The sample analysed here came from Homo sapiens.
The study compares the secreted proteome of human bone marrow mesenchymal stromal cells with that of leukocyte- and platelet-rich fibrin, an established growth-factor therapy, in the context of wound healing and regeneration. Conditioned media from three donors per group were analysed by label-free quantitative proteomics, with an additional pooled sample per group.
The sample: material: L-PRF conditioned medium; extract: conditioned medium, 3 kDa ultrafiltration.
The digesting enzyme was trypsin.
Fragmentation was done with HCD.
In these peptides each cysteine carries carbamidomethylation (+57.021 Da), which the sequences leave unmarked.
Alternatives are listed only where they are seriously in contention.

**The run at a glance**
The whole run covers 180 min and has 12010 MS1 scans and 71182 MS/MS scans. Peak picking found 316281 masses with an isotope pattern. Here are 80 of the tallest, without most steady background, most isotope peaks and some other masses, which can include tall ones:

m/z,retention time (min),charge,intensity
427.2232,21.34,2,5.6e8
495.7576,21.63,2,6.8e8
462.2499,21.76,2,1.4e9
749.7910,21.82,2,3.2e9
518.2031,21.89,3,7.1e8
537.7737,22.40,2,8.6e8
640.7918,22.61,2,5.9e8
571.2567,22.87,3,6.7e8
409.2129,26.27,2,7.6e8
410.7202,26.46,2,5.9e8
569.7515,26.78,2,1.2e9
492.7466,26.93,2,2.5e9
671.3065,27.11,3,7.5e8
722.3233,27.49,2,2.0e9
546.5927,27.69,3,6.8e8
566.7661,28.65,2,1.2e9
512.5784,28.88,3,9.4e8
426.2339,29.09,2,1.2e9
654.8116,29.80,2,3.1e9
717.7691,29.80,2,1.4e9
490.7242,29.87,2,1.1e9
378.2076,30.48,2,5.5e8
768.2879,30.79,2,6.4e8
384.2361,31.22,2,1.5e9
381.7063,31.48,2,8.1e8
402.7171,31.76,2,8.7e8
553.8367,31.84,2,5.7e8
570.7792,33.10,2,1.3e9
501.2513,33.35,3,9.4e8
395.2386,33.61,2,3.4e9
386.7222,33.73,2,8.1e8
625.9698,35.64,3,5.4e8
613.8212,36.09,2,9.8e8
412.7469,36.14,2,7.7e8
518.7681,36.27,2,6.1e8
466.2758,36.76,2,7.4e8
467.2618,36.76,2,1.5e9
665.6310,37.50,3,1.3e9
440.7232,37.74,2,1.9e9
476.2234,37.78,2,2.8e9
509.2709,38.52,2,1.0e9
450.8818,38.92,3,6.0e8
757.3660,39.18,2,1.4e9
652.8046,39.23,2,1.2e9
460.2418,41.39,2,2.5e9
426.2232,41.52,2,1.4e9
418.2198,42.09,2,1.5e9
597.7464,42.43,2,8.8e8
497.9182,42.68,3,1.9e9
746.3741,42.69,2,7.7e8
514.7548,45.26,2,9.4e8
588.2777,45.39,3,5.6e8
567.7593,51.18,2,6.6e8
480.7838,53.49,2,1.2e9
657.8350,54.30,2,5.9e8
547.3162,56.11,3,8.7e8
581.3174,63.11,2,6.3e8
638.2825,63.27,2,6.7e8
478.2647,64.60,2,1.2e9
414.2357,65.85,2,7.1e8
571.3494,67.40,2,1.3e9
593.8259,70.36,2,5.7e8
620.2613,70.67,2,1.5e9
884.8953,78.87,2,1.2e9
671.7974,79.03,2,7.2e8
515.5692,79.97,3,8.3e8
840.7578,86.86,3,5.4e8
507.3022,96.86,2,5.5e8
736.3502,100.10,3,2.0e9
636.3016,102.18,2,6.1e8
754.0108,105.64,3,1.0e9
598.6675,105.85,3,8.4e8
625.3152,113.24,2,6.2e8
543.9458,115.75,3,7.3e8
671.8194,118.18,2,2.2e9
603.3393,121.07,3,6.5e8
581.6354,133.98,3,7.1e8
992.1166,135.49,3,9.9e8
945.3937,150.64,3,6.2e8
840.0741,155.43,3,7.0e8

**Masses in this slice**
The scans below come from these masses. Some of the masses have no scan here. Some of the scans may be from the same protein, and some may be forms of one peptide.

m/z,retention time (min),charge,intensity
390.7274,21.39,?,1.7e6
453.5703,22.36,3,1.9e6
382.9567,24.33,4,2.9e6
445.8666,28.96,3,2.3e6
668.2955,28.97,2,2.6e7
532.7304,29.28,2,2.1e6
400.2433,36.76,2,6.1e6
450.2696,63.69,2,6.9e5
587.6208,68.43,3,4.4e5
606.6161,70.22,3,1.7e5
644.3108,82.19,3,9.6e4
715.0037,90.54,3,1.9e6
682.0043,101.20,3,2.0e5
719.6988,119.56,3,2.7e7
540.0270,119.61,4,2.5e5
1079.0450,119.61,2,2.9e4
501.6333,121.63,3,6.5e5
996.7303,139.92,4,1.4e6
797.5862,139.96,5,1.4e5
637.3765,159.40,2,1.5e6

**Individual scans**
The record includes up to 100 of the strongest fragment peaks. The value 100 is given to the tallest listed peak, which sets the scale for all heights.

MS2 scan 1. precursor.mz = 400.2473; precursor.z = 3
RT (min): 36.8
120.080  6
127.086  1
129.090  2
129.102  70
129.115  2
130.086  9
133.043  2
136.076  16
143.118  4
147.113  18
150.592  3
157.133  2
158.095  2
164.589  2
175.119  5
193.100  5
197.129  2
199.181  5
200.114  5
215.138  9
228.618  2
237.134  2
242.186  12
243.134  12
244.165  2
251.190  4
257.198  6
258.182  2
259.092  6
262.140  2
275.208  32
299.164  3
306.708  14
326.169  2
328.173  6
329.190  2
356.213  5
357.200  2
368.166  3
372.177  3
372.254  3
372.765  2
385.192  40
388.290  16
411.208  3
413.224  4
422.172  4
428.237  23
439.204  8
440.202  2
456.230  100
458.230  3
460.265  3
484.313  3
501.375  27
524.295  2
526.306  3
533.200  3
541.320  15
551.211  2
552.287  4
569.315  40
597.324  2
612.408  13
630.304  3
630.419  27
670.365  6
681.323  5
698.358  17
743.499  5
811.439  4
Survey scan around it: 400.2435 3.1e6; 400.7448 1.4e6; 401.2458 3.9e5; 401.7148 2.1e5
Fragment annotation: y(1)-H2O 129.102, immonium R 129.115, y(1)-NH3 130.086, y(1) 147.113, b(2) 2+ 164.589, b(3) 2+ 193.100, b(1) 200.114, LE-CO internal 215.138, b(4) 2+ 228.618, IK internal 242.186, LE internal 243.134, y(4) 2+ 251.190, y(2)-H2O 257.198, y(2)-NH3 258.182, y(2) 275.208, y(5)-H2O 2+ 306.708, b(2) 328.173, a(3) 357.200, b(3)-NH3 368.166, y(6) 2+ 372.254, b(3) 385.192, y(3) 388.290, a(4) 428.237, b(4)-NH3 439.204, b(4) 456.230, ELIK internal 484.313, y(4) 501.375, a(5) 541.320, b(5)-NH3 552.287, b(5) 569.315, y(5)-H2O 612.408, y(5) 630.419, a(6) 670.365, b(6)-NH3 681.323, b(6) 698.358, y(6) 743.499, b(7) 811.439
Putative peptide: [Carbamyl]-RQGALELIKK, 90%

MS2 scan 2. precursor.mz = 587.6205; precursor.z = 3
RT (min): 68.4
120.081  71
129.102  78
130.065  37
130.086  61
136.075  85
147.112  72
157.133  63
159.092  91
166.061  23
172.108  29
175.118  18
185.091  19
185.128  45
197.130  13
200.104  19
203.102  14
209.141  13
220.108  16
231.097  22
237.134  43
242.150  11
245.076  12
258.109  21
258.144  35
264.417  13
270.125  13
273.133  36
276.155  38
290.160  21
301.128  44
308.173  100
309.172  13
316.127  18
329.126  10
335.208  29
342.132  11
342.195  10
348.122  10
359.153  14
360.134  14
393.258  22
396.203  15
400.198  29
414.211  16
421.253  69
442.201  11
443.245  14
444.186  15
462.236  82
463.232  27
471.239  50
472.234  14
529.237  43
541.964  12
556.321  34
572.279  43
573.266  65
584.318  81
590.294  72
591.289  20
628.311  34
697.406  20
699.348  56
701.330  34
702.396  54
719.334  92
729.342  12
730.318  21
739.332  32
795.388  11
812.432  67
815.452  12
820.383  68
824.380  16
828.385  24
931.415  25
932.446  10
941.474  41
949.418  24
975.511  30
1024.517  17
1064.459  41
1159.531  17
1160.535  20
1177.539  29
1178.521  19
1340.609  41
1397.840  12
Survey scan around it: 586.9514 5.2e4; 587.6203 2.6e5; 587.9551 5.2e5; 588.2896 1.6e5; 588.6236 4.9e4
Fragment annotation: y(1)-H2O 129.102, y(1)-NH3 130.086, immonium Y 136.075, y(1) 147.112, a(2) 157.133, immonium W 159.092, b(2) 185.128, ET-CO internal 203.102, VH-CO internal 209.141, ET internal 231.097, VH internal 237.134, DE internal 245.076, EQ internal 258.109, y(2)-H2O 258.144, HY-CO internal 273.133, y(2) 276.155, HY internal 301.128, AVH internal 308.173, WE internal 316.127, TEQ internal 359.153, a(4) 393.258, VHY internal 400.198, HYL internal 414.211, b(4) 421.253, EQW internal 444.186, y(3) 462.236, b(8) 2+ 471.239, HYLD internal 529.237, a(5) 556.321, y(4)-H2O 572.279, y(4)-NH3 573.266, b(5) 584.318, y(4) 590.294, b(6) 697.406, y(5)-H2O 701.330, y(5) 719.334, y(11)-H2O 2+ 730.318, y(11) 2+ 739.332, b(7) 812.432, y(6) 820.383, y(13) 2+ 824.380, y(7)-H2O 931.415, b(8) 941.474, y(7) 949.418, b(9)-H2O 1024.517, y(8) 1064.459, y(9)-H2O 1159.531, y(9)-H2O M+1 1160.535, y(9) 1177.539, y(10) 1340.609
Putative peptide: IAVHYLDETEQWEK, 99%

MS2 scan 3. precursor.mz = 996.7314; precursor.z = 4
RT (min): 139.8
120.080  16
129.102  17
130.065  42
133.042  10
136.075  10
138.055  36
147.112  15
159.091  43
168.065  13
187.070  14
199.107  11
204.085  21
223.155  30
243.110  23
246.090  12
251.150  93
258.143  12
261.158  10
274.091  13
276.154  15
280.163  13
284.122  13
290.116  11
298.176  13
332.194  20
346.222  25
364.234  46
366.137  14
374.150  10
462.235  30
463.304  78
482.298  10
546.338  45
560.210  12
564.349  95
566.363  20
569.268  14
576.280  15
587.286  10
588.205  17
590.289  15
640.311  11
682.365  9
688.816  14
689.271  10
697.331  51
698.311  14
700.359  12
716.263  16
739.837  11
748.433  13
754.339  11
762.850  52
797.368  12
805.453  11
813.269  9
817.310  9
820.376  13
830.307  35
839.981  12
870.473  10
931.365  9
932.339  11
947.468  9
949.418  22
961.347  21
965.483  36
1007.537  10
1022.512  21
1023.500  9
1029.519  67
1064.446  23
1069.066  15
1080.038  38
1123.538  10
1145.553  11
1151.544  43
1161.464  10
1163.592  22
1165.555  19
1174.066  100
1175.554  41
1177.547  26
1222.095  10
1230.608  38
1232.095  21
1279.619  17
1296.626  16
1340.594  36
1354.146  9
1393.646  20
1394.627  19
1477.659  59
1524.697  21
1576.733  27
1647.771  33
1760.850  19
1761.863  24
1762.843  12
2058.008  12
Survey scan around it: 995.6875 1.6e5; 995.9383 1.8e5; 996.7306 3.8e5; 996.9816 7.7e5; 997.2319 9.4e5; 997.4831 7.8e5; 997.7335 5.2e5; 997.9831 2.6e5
Relative to scan 2, the neutral mass is about 2223.06 Da heavier. The peaks in common include that scan's y(2), y(3), y(4), y(6), y(7), y(8), y(9) and y(10).
Fragment annotation: y(1)-H2O 129.102, immonium C(cam) 133.042, immonium Y 136.075, y(1) 147.112, immonium W 159.091, GE internal 187.070, TP internal 199.107, a(2) 223.155, QN internal 243.110, NM internal 246.090, b(2) 251.150, y(2)-H2O 258.143, y(2) 276.154, VTP-H2O internal 280.163, GMT internal 290.116, VTP internal 298.176, b(3)-H2O 346.222, b(3) 364.234, QNM internal 374.150, y(3) 462.235, b(4) 463.304, PTVIA internal 482.298, b(5)-H2O 546.338, b(5) 564.349, b(11) 2+ 576.280, PSGCGE internal 588.205, y(4) 590.289, b(12) 2+ 640.311, b(13)-NH3 2+ 688.816, b(13) 2+ 697.331, b(7) 748.433, b(14)-NH3 2+ 754.339, b(14) 2+ 762.850, b(8) 805.453, y(6) 820.376, b(9)-H2O 947.468, y(7) 949.418, b(9) 965.483, b(10) 1022.512, y(17) 2+ 1029.519, y(8) 1064.446, y(18) 2+ 1080.038, y(19) 2+ 1145.553, b(11) 1151.544, y(20)-NH3 2+ 1165.555, y(20) 2+ 1174.066, y(9) 1177.547, y(21)-NH3 2+ 1222.095, y(21) 2+ 1230.608, b(12) 1279.619, y(10) 1340.594, b(13) 1393.646, y(11) 1477.659, b(14) 1524.697, y(12) 1576.733, y(13) 1647.771, y(14) 1760.850, b(32) 2+ 1761.863, y(17) 2058.008
Putative peptide: HLIVTPSGCGEQNMIGMTPTVIAVHYLDETEQWEK, 99%

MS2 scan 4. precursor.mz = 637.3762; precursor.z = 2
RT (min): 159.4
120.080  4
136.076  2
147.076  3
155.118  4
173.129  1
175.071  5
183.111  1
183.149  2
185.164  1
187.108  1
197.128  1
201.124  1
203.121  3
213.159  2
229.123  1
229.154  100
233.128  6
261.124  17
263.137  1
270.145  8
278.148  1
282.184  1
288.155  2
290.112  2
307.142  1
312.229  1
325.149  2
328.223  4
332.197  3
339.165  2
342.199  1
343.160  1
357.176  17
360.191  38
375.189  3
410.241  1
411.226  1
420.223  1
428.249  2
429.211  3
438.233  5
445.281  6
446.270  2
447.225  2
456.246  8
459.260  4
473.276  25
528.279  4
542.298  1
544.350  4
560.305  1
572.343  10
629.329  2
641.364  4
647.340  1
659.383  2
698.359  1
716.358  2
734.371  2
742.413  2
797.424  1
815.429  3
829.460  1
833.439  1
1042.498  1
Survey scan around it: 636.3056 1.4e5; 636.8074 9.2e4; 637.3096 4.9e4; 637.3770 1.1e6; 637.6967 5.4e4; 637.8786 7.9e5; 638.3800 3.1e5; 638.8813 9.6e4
Fragment annotation: immonium Y 136.076, a(2) 147.076, SL-CO internal 173.129, b(2) 175.071, SL-H2O internal 183.111, VI-CO internal 185.164, SV internal 187.108, VP internal 197.128, SL internal 201.124, VI internal 213.159, y(2) 229.154, PY-CO internal 233.128, PY internal 261.124, YV internal 263.137, b(3)-H2O 270.145, b(3) 288.155, VIV internal 312.229, y(3) 328.223, b(4)-H2O 357.176, VPY internal 360.191, b(4) 375.189, SVPY internal 447.225, b(5)-H2O 456.246, VPYV internal 459.260, PYVI internal 473.276, PYVIV internal 572.343, b(7)-H2O 716.358, b(7) 734.371, b(8)-H2O 815.429, b(8) 833.439
Putative peptide: SSLSVPYVIVPL, 99%

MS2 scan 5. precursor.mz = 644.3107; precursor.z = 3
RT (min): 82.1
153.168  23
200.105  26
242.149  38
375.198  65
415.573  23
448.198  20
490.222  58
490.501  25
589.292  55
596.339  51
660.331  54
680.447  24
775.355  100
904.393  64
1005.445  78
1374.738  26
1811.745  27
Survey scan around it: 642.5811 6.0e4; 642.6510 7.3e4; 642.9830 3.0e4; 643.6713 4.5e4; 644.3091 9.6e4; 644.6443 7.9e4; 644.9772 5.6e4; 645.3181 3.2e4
Fragment annotation: b(2) 242.149, y(3) 375.198, y(4) 490.222, y(5) 589.292, b(6) 596.339, y(6) 660.331, y(7) 775.355, y(8) 904.393, y(9) 1005.445
Putative peptide: LQGTPVAQMTEDAVDAER, 99%

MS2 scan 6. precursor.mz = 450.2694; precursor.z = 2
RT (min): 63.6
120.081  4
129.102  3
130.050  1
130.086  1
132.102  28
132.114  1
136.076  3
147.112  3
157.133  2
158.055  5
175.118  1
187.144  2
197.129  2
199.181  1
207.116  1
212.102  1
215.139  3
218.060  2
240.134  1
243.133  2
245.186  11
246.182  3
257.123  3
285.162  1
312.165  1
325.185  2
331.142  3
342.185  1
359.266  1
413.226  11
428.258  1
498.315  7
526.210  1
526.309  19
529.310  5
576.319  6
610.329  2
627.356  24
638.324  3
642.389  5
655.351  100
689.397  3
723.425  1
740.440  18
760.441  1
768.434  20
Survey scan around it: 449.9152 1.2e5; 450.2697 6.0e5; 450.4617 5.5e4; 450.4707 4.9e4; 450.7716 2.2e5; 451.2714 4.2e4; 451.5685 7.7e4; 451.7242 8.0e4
Fragment annotation: y(1) 132.102, b(4) 2+ 207.116, LE-CO internal 215.139, LE internal 243.133, y(2) 245.186, QGA internal 257.123, b(3) 342.185, b(4) 413.226, a(5) 498.315, b(5) 526.309, a(6) 627.356, b(6)-NH3 638.324, b(6) 655.351, a(7) 740.440, b(7) 768.434
Putative peptide: RQGALELI, 99%

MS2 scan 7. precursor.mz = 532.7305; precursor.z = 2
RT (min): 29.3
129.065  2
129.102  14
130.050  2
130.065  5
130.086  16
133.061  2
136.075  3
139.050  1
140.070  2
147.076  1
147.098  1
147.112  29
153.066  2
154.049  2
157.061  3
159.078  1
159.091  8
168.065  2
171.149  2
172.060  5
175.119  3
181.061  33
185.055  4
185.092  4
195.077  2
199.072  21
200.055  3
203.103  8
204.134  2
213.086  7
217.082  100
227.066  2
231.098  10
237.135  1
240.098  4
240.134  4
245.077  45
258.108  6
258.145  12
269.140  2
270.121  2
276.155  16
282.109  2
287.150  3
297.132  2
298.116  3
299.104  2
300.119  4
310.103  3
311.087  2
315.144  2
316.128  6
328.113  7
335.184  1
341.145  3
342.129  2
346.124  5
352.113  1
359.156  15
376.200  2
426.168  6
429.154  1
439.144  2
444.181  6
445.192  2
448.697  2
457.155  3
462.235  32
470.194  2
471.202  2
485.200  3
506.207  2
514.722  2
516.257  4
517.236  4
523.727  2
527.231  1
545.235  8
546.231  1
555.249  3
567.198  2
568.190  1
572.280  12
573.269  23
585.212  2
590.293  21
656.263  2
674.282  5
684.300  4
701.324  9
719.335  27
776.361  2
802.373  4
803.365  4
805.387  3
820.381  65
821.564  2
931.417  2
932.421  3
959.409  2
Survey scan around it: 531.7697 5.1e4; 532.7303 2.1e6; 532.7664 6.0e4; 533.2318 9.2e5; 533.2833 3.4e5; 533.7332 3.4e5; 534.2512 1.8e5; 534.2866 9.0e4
Compared with scan 2, this peptide measures about 696.39 Da lighter. Shared peaks include scan 2's y(1), y(2), y(3), y(4), y(5) and y(6). Shifted by that mass: scan 2's b(8) to 245.077 (b(2) here).
Fragment annotation: y(1)-H2O 129.102, y(1)-NH3 130.086, y(1) 147.112, immonium W 159.091, ET-CO internal 203.103, ET-H2O internal 213.086, a(2) 217.082, b(2)-H2O 227.066, ET internal 231.098, EQ-H2O internal 240.098, b(2) 245.077, EQ internal 258.108, y(2)-H2O 258.145, y(2) 276.155, QW-CO internal 287.150, WE-H2O internal 298.116, QW internal 315.144, WE internal 316.128, b(3)-H2O 328.113, TEQ-H2O internal 341.145, b(3) 346.124, TEQ internal 359.156, b(4)-H2O 457.155, y(3) 462.235, parent-H2O 2+ 523.727, TEQW internal 545.235, y(4)-H2O 572.280, y(4)-NH3 573.269, b(5)-H2O 585.212, y(4) 590.293, y(5)-H2O 701.324, y(5) 719.335, y(6)-H2O 802.373, y(6) 820.381, y(7)-H2O 931.417, y(7)-H2O M+1 932.421
Putative peptide: DETEQWEK, 99%

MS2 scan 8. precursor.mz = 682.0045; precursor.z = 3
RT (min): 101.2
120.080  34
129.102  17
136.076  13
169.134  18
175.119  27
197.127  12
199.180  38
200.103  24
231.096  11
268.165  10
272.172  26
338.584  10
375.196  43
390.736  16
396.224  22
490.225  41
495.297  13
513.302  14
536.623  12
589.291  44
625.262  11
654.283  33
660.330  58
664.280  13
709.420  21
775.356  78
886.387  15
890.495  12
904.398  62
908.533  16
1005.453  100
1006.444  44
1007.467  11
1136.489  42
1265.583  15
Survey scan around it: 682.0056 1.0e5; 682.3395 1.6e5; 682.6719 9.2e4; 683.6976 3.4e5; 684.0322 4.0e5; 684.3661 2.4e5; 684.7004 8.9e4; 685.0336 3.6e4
Compared with scan 5, this peptide measures about 113.08 Da heavier. Shared peaks include that scan's y(3), y(4), y(5), y(6), y(7), y(8) and y(9). Moved by the same mass: that scan's b(6) to 709.420 (b(7) here).
Fragment annotation: PV-CO internal 169.134, y(1) 175.119, PV internal 197.127, a(2) 199.180, AQ internal 200.103, TE internal 231.096, PVA internal 268.165, y(3) 375.196, PVAQ internal 396.224, y(4) 490.225, b(5)-H2O 495.297, b(5) 513.302, y(5) 589.291, y(6) 660.330, b(7) 709.420, y(7) 775.356, y(8)-H2O 886.387, y(8) 904.398, y(9) 1005.453, y(10) 1136.489
Putative peptide: LLQGTPVAQMTEDAVDAER, 99%

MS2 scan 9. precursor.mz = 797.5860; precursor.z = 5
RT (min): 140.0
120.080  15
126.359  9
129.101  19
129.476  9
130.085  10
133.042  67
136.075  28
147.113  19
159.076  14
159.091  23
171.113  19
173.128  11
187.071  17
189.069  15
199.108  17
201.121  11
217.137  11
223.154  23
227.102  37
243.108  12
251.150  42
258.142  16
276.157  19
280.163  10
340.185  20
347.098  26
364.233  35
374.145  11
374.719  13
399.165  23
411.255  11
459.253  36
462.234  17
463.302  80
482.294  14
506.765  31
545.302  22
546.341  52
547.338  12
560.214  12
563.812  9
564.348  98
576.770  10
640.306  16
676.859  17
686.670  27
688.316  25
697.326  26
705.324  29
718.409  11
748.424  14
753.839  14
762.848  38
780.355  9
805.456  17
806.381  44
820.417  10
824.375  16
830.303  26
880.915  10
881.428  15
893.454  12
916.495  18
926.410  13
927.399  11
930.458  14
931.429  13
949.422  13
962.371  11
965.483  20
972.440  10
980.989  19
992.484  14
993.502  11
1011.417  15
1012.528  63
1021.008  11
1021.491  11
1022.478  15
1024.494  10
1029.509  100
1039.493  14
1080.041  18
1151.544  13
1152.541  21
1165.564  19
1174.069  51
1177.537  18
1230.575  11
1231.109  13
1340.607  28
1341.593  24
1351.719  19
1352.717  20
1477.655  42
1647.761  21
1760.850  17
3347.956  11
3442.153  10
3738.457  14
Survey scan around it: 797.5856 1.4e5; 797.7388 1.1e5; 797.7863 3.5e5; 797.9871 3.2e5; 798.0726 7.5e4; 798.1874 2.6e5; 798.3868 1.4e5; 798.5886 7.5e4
Same neutral mass as scan 3, in a different charge state and at about the same time. The peaks in common include that scan's y(9), y(10), y(11), y(13), y(14), y(17) 2+, y(18) 2+ and y(20) 2+.
Fragment annotation: y(1)-H2O 129.101, y(1)-NH3 130.085, immonium C(cam) 133.042, immonium Y 136.075, y(1) 147.113, GE-CO internal 159.076, immonium W 159.091, IG internal 171.113, VT-CO internal 173.128, GE internal 187.071, GM internal 189.069, TP internal 199.108, VT internal 201.121, a(2) 223.154, QN internal 243.108, b(2) 251.150, y(2)-H2O 258.142, y(2) 276.157, CGE internal 347.098, b(3) 364.233, QNM internal 374.145, b(7) 2+ 374.719, y(3) 462.234, b(4) 463.302, PTVIA internal 482.294, b(5)-H2O 546.341, b(5) 564.348, b(12) 2+ 640.306, y(17) 3+ 686.670, b(13)-H2O 2+ 688.316, b(13) 2+ 697.326, b(7) 748.424, b(14)-H2O 2+ 753.839, b(14) 2+ 762.848, y(12)-NH3 2+ 780.355, b(8) 805.456, y(13) 2+ 824.375, y(14) 2+ 880.915, y(15) 2+ 930.458, y(7) 949.422, b(9) 965.483, y(16) 2+ 980.989, y(17)-NH3 2+ 1021.008, y(17) 2+ 1029.509, y(18) 2+ 1080.041, b(11) 1151.544, y(20)-NH3 2+ 1165.564, y(20) 2+ 1174.069, y(9) 1177.537, y(10) 1340.607, y(11) 1477.655, y(13) 1647.761, y(14) 1760.850
Putative peptide: HLIVTPSGCGEQNMIGMTPTVIAVHYLDETEQWEK, 99%

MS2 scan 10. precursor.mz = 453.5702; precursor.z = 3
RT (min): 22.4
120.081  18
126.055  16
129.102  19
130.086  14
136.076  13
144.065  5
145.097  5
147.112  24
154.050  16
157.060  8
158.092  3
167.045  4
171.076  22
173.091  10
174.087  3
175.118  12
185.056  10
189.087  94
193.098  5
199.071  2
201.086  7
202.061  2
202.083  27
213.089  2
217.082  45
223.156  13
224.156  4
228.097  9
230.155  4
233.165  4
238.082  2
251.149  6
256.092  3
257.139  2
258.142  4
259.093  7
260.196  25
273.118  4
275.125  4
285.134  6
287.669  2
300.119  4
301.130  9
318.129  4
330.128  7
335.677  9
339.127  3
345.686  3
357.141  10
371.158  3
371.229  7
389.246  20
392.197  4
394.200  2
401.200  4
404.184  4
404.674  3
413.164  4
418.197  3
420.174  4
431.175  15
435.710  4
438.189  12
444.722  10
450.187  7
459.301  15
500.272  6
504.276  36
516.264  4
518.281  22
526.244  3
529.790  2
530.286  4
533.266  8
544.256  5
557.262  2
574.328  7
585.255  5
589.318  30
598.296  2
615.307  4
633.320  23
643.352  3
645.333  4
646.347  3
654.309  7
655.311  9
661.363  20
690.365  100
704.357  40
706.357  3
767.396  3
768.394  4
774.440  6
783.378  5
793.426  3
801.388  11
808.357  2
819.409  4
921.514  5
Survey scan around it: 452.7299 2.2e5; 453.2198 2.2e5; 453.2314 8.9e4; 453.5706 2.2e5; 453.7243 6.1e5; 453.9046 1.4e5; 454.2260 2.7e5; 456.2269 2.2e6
Fragment annotation: immonium F 120.081, y(1)-H2O 129.102, y(1)-NH3 130.086, immonium Y 136.076, y(1) 147.112, y(4) 2+ 230.155, y(5) 2+ 287.669, b(2) 301.130, b(3)-H2O 420.174, b(3) 438.189, y(4) 459.301, y(9) 2+ 529.790, a(4) 557.262, y(5) 574.328, b(4) 585.255, y(10)-H2O 2+ 589.318, y(6)-H2O 643.352, y(6) 661.363, y(7) 774.440, y(8) 921.514
Putative peptide: YHHFISDGVRK, 99%

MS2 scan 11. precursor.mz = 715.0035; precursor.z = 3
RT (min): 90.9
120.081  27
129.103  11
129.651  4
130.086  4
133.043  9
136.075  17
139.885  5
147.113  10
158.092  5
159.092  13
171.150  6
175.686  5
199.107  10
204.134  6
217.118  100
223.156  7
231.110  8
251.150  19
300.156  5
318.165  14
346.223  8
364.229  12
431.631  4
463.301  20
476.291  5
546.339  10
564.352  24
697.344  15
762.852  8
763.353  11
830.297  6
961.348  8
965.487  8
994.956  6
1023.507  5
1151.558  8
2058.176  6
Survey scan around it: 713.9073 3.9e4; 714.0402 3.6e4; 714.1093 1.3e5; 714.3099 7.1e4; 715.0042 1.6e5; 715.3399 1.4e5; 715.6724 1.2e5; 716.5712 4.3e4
Against scan 9, this peptide measures about 1840.90 Da lighter. Shared peaks include scan 9's b(2), b(3), b(4), b(5), b(9), b(11) and b(14) 2+.
Fragment annotation: immonium C(cam) 133.043, y(2)-H2O 199.107, y(2) 217.118, a(2) 223.156, b(2) 251.150, y(3)-H2O 300.156, y(3) 318.165, b(3)-H2O 346.223, b(3) 364.229, b(4) 463.301, b(5)-H2O 546.339, b(5) 564.352, b(13) 2+ 697.344, b(14) 2+ 762.852, b(14) 2+ M+1 763.353, b(9) 965.487, b(11) 1151.558
Putative peptide: HLIVTPSGCGEQNMIGMTPT, 99%

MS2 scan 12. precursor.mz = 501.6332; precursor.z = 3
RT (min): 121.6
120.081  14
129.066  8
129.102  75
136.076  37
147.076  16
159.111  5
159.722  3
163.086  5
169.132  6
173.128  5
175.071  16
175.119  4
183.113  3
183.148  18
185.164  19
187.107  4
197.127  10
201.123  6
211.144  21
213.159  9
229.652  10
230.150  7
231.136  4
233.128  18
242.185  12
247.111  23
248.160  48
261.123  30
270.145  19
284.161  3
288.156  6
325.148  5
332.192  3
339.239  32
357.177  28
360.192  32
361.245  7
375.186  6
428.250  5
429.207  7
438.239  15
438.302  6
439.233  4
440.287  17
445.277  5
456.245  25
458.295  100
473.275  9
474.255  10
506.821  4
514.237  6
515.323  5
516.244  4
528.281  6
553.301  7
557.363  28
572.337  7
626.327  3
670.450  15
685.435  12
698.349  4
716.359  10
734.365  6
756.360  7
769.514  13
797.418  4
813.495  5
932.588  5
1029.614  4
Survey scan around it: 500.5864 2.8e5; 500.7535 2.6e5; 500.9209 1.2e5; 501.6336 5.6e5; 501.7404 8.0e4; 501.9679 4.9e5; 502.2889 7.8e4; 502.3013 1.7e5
Compared with scan 4, the neutral mass is about 229.14 Da heavier. Shared peaks include that scan's b(2), b(3), b(4) and b(7). Moved by the same mass: that scan's y(2) to 458.295 (y(4) here), y(3) to 557.363 (y(5) here).
Fragment annotation: immonium Y 136.076, a(2) 147.076, SV-CO internal 159.111, VP-CO internal 169.132, SL-CO internal 173.128, b(2) 175.071, SL-H2O internal 183.113, PL-CO internal 183.148, VI-CO internal 185.164, SV internal 187.107, VP internal 197.127, SL internal 201.123, PL internal 211.144, VI internal 213.159, y(4) 2+ 229.652, y(2)-H2O 230.150, y(2)-NH3 231.136, PY-CO internal 233.128, LK internal 242.185, y(2) 248.160, PY internal 261.123, b(3)-H2O 270.145, SVP internal 284.161, b(3) 288.156, PLK internal 339.239, b(4)-H2O 357.177, VPY internal 360.192, y(3) 361.245, b(4) 375.186, y(4)-H2O 440.287, b(5)-H2O 456.245, y(4) 458.295, PYVI internal 473.275, b(5) 474.255, y(9) 2+ 515.323, b(6)-H2O 553.301, y(5) 557.363, y(6) 670.450, b(7)-H2O 716.359, b(7) 734.365, y(7) 769.514, y(8) 932.588
Putative peptide: SSLSVPYVIVPLKT, 99%

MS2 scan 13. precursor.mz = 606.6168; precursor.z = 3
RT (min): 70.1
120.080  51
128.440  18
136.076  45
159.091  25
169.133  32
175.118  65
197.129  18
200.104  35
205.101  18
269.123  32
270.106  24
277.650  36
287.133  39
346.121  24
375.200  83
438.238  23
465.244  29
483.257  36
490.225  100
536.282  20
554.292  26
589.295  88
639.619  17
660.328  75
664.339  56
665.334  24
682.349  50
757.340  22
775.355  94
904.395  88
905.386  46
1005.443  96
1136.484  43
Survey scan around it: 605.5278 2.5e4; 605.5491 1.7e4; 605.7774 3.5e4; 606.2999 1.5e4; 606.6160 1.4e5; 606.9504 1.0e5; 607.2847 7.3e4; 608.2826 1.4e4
Relative to scan 5, this peptide measures about 113.08 Da lighter. The peaks in common include scan 5's y(3), y(4), y(5), y(6), y(7), y(8) and y(9). Moved by the same mass: scan 5's b(6) to 483.257 (b(5) here).
Fragment annotation: PV-CO internal 169.133, y(1) 175.118, PV internal 197.129, AQ internal 200.104, b(3)-H2O 269.123, b(3)-NH3 270.106, b(3) 287.133, TED internal 346.121, y(3) 375.200, b(5)-H2O 465.244, b(5) 483.257, y(4) 490.225, b(6)-H2O 536.282, b(6) 554.292, y(5) 589.295, y(6) 660.328, b(7)-H2O 664.339, b(7) 682.349, y(7)-H2O 757.340, y(7) 775.355, y(8) 904.395, y(9) 1005.443, y(10) 1136.484
Putative peptide: QGTPVAQMTEDAVDAER, 99%

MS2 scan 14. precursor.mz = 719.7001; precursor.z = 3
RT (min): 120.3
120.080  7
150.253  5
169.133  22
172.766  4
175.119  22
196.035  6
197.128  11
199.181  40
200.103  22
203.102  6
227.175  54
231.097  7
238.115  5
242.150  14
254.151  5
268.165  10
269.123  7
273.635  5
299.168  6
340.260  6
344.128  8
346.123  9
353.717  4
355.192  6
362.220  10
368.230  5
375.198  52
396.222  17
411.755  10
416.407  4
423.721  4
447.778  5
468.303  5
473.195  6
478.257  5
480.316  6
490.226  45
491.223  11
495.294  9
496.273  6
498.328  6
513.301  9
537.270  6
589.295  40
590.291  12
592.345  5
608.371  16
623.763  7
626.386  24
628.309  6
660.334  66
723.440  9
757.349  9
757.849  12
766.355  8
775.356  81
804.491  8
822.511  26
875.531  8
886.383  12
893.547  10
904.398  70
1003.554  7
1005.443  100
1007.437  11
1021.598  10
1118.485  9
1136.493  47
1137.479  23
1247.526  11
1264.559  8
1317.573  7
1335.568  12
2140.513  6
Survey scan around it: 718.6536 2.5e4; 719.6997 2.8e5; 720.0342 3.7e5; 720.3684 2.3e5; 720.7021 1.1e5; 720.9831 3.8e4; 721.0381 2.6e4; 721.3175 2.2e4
Compared with scan 8, the neutral mass is about 113.09 Da heavier. The peaks in common include scan 8's y(3), y(4), y(5), y(6), y(7), y(8), y(9) and y(10). Moved by the same mass: that scan's b(5) to 626.386 (b(6) here), b(7) to 822.511 (b(8) here).
Fragment annotation: PV-CO internal 169.133, y(1) 175.119, PV internal 197.128, a(2) 199.181, AQ internal 200.103, TE-CO internal 203.102, b(2) 227.175, TE internal 231.097, LQ internal 242.150, PVA internal 268.165, b(3) 340.260, TED internal 346.123, y(3) 375.198, PVAQ internal 396.222, y(4)-NH3 473.195, y(4) 490.226, y(5) 589.295, b(6)-H2O 608.371, y(11)-H2O 2+ 623.763, b(6) 626.386, PVAQMT internal 628.309, y(6) 660.334, b(7) 723.440, y(7)-H2O 757.349, y(14)-NH3 2+ 757.849, y(14) 2+ 766.355, y(7) 775.356, b(8)-H2O 804.491, b(8) 822.511, b(9)-H2O 875.531, y(8)-H2O 886.383, b(9) 893.547, y(8) 904.398, y(9) 1005.443, b(10) 1021.598, y(10)-H2O 1118.485, y(10) 1136.493, y(11)-NH3 1247.526, y(11) 1264.559, y(12)-H2O 1317.573, y(12) 1335.568
Putative peptide: ILLQGTPVAQMTEDAVDAER, 99%

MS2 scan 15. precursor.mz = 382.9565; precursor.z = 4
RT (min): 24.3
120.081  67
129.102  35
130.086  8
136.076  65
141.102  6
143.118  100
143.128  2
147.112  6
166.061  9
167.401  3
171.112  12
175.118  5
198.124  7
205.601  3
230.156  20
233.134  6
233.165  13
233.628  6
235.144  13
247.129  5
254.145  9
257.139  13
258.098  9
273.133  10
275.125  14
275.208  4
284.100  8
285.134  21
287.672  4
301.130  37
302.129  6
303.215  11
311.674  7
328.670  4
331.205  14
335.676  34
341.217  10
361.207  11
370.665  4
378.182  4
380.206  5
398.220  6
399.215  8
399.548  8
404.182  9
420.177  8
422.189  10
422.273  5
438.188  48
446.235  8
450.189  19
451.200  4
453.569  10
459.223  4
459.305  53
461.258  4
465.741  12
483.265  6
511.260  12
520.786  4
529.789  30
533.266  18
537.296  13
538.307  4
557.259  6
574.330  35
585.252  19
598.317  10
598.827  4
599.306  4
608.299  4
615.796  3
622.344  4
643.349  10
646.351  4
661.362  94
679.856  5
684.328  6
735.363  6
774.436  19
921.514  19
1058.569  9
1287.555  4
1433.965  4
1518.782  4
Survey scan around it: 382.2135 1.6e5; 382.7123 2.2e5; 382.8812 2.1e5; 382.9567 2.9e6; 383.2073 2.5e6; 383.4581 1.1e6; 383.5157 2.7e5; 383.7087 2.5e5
Relative to scan 10, this peptide measures about 170.11 Da heavier. Shared peaks include that scan's y(4), y(4) 2+, y(5), y(5) 2+, y(6), y(7), y(8) and y(9) 2+. Shifted by that mass: that scan's b(3) to 608.299 (b(5) here).
Fragment annotation: immonium F 120.081, y(1)-H2O 129.102, y(1)-NH3 130.086, immonium Y 136.076, a(2) 143.118, y(1) 147.112, b(2) 171.112, y(4) 2+ 230.156, HH-CO internal 247.129, HF-CO internal 257.139, YH-CO internal 273.133, HH internal 275.125, HF internal 285.134, y(5) 2+ 287.672, YH internal 301.130, y(2) 303.215, b(6) 2+ 378.182, HFI internal 398.220, y(10) 3+ 399.215, y(10) 3+ M+1 399.548, YHH internal 438.188, y(11) 3+ 453.569, y(4) 459.305, y(8) 2+ 461.258, y(9)-H2O 2+ 520.786, y(9) 2+ 529.789, y(5) 574.330, YHHF internal 585.252, y(10) 2+ 598.317, b(5) 608.299, y(6)-H2O 643.349, y(6) 661.362, y(11) 2+ 679.856, y(7) 774.436, y(8) 921.514, y(9) 1058.569
Putative peptide: AVYHHFISDGVRK, 99%

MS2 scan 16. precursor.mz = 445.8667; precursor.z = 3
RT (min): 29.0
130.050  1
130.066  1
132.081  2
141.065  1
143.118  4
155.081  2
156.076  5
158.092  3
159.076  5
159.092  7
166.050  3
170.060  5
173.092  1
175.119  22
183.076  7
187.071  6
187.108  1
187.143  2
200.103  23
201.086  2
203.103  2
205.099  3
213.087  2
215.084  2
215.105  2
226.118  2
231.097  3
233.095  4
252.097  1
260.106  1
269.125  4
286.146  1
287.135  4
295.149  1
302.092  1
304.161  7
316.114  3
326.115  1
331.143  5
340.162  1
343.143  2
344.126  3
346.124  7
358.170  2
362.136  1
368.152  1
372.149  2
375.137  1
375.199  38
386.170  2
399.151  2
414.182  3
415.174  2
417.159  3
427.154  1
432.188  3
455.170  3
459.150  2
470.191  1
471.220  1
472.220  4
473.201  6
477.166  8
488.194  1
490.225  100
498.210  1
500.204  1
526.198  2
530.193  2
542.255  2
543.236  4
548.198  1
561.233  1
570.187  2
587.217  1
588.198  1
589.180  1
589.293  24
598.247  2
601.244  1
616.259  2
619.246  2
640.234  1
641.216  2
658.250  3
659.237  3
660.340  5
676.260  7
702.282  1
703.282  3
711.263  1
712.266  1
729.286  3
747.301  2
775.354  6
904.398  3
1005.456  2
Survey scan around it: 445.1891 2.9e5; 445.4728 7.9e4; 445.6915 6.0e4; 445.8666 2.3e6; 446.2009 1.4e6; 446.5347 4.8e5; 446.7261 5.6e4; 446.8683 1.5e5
Relative to scan 13, this peptide measures about 482.25 Da lighter. Shared peaks include that scan's y(1), y(3), y(4), y(5), y(7), y(8) and y(9). Moved by the same mass: scan 13's b(7) to 200.103 (b(2) here).
Fragment annotation: y(1)-NH3 158.092, DA-CO internal 159.076, AE-CO internal 173.092, y(1) 175.119, b(2)-NH3 183.076, DA internal 187.071, b(2) 200.103, AE internal 201.086, TE-CO internal 203.103, MT-CO internal 205.099, TE-H2O internal 213.087, MT-H2O internal 215.084, TE internal 231.097, MT internal 233.095, QM internal 260.106, y(2)-NH3 287.135, y(5) 2+ 295.149, y(2) 304.161, EDA internal 316.114, b(3) 331.143, MTE-H2O internal 344.126, TED internal 346.124, y(3)-NH3 358.170, MTE internal 362.136, y(3) 375.199, b(4)-H2O 414.182, TEDA internal 417.159, b(4) 432.188, y(4)-H2O 472.220, y(4)-NH3 473.201, MTED internal 477.166, y(4) 490.225, b(5) 561.233, y(5) 589.293, b(6)-H2O 658.250, b(6)-NH3 659.237, b(6) 676.260, b(7)-H2O 729.286, b(7) 747.301, y(7) 775.354, y(8) 904.398, y(9) 1005.456
Putative peptide: AQMTEDAVDAER, 99%

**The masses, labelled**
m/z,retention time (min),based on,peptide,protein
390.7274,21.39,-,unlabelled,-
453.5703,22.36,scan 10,YHHFISDGVRK,C3
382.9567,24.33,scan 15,AVYHHFISDGVRK,C3
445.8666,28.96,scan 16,AQMTEDAVDAER,C3
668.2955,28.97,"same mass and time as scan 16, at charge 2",AQMTEDAVDAER,C3
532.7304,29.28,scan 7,DETEQWEK,C3
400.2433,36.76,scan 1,[Carbamyl]-RQGALELIKK,C3
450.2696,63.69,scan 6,RQGALELI,C3
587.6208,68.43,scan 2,IAVHYLDETEQWEK,C3
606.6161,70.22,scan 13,QGTPVAQMTEDAVDAER,C3
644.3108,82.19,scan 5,LQGTPVAQMTEDAVDAER,C3
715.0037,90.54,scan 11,HLIVTPSGCGEQNMIGMTPT,C3
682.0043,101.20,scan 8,LLQGTPVAQMTEDAVDAER,C3
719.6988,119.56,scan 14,ILLQGTPVAQMTEDAVDAER,C3
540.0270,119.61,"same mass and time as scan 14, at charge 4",ILLQGTPVAQMTEDAVDAER,C3
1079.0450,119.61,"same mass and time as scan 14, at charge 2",ILLQGTPVAQMTEDAVDAER,C3
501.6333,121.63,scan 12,SSLSVPYVIVPLKT,C3
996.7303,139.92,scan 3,HLIVTPSGCGEQNMIGMTPTVIAVHYLDETEQWEK,C3
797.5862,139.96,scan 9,HLIVTPSGCGEQNMIGMTPTVIAVHYLDETEQWEK,C3
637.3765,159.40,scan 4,SSLSVPYVIVPL,C3

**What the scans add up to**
- Scans 1, 2, 3, 4, 5, 6, 7, 8, 9, 10, 11, 12, 13, 14, 15 and 16: 15 peptides of Complement C3 (C3, P01024). These scans cover residues 892-905, 915-927, 980-999, 1002-1036 and 1042-1051 of its 1663 residues.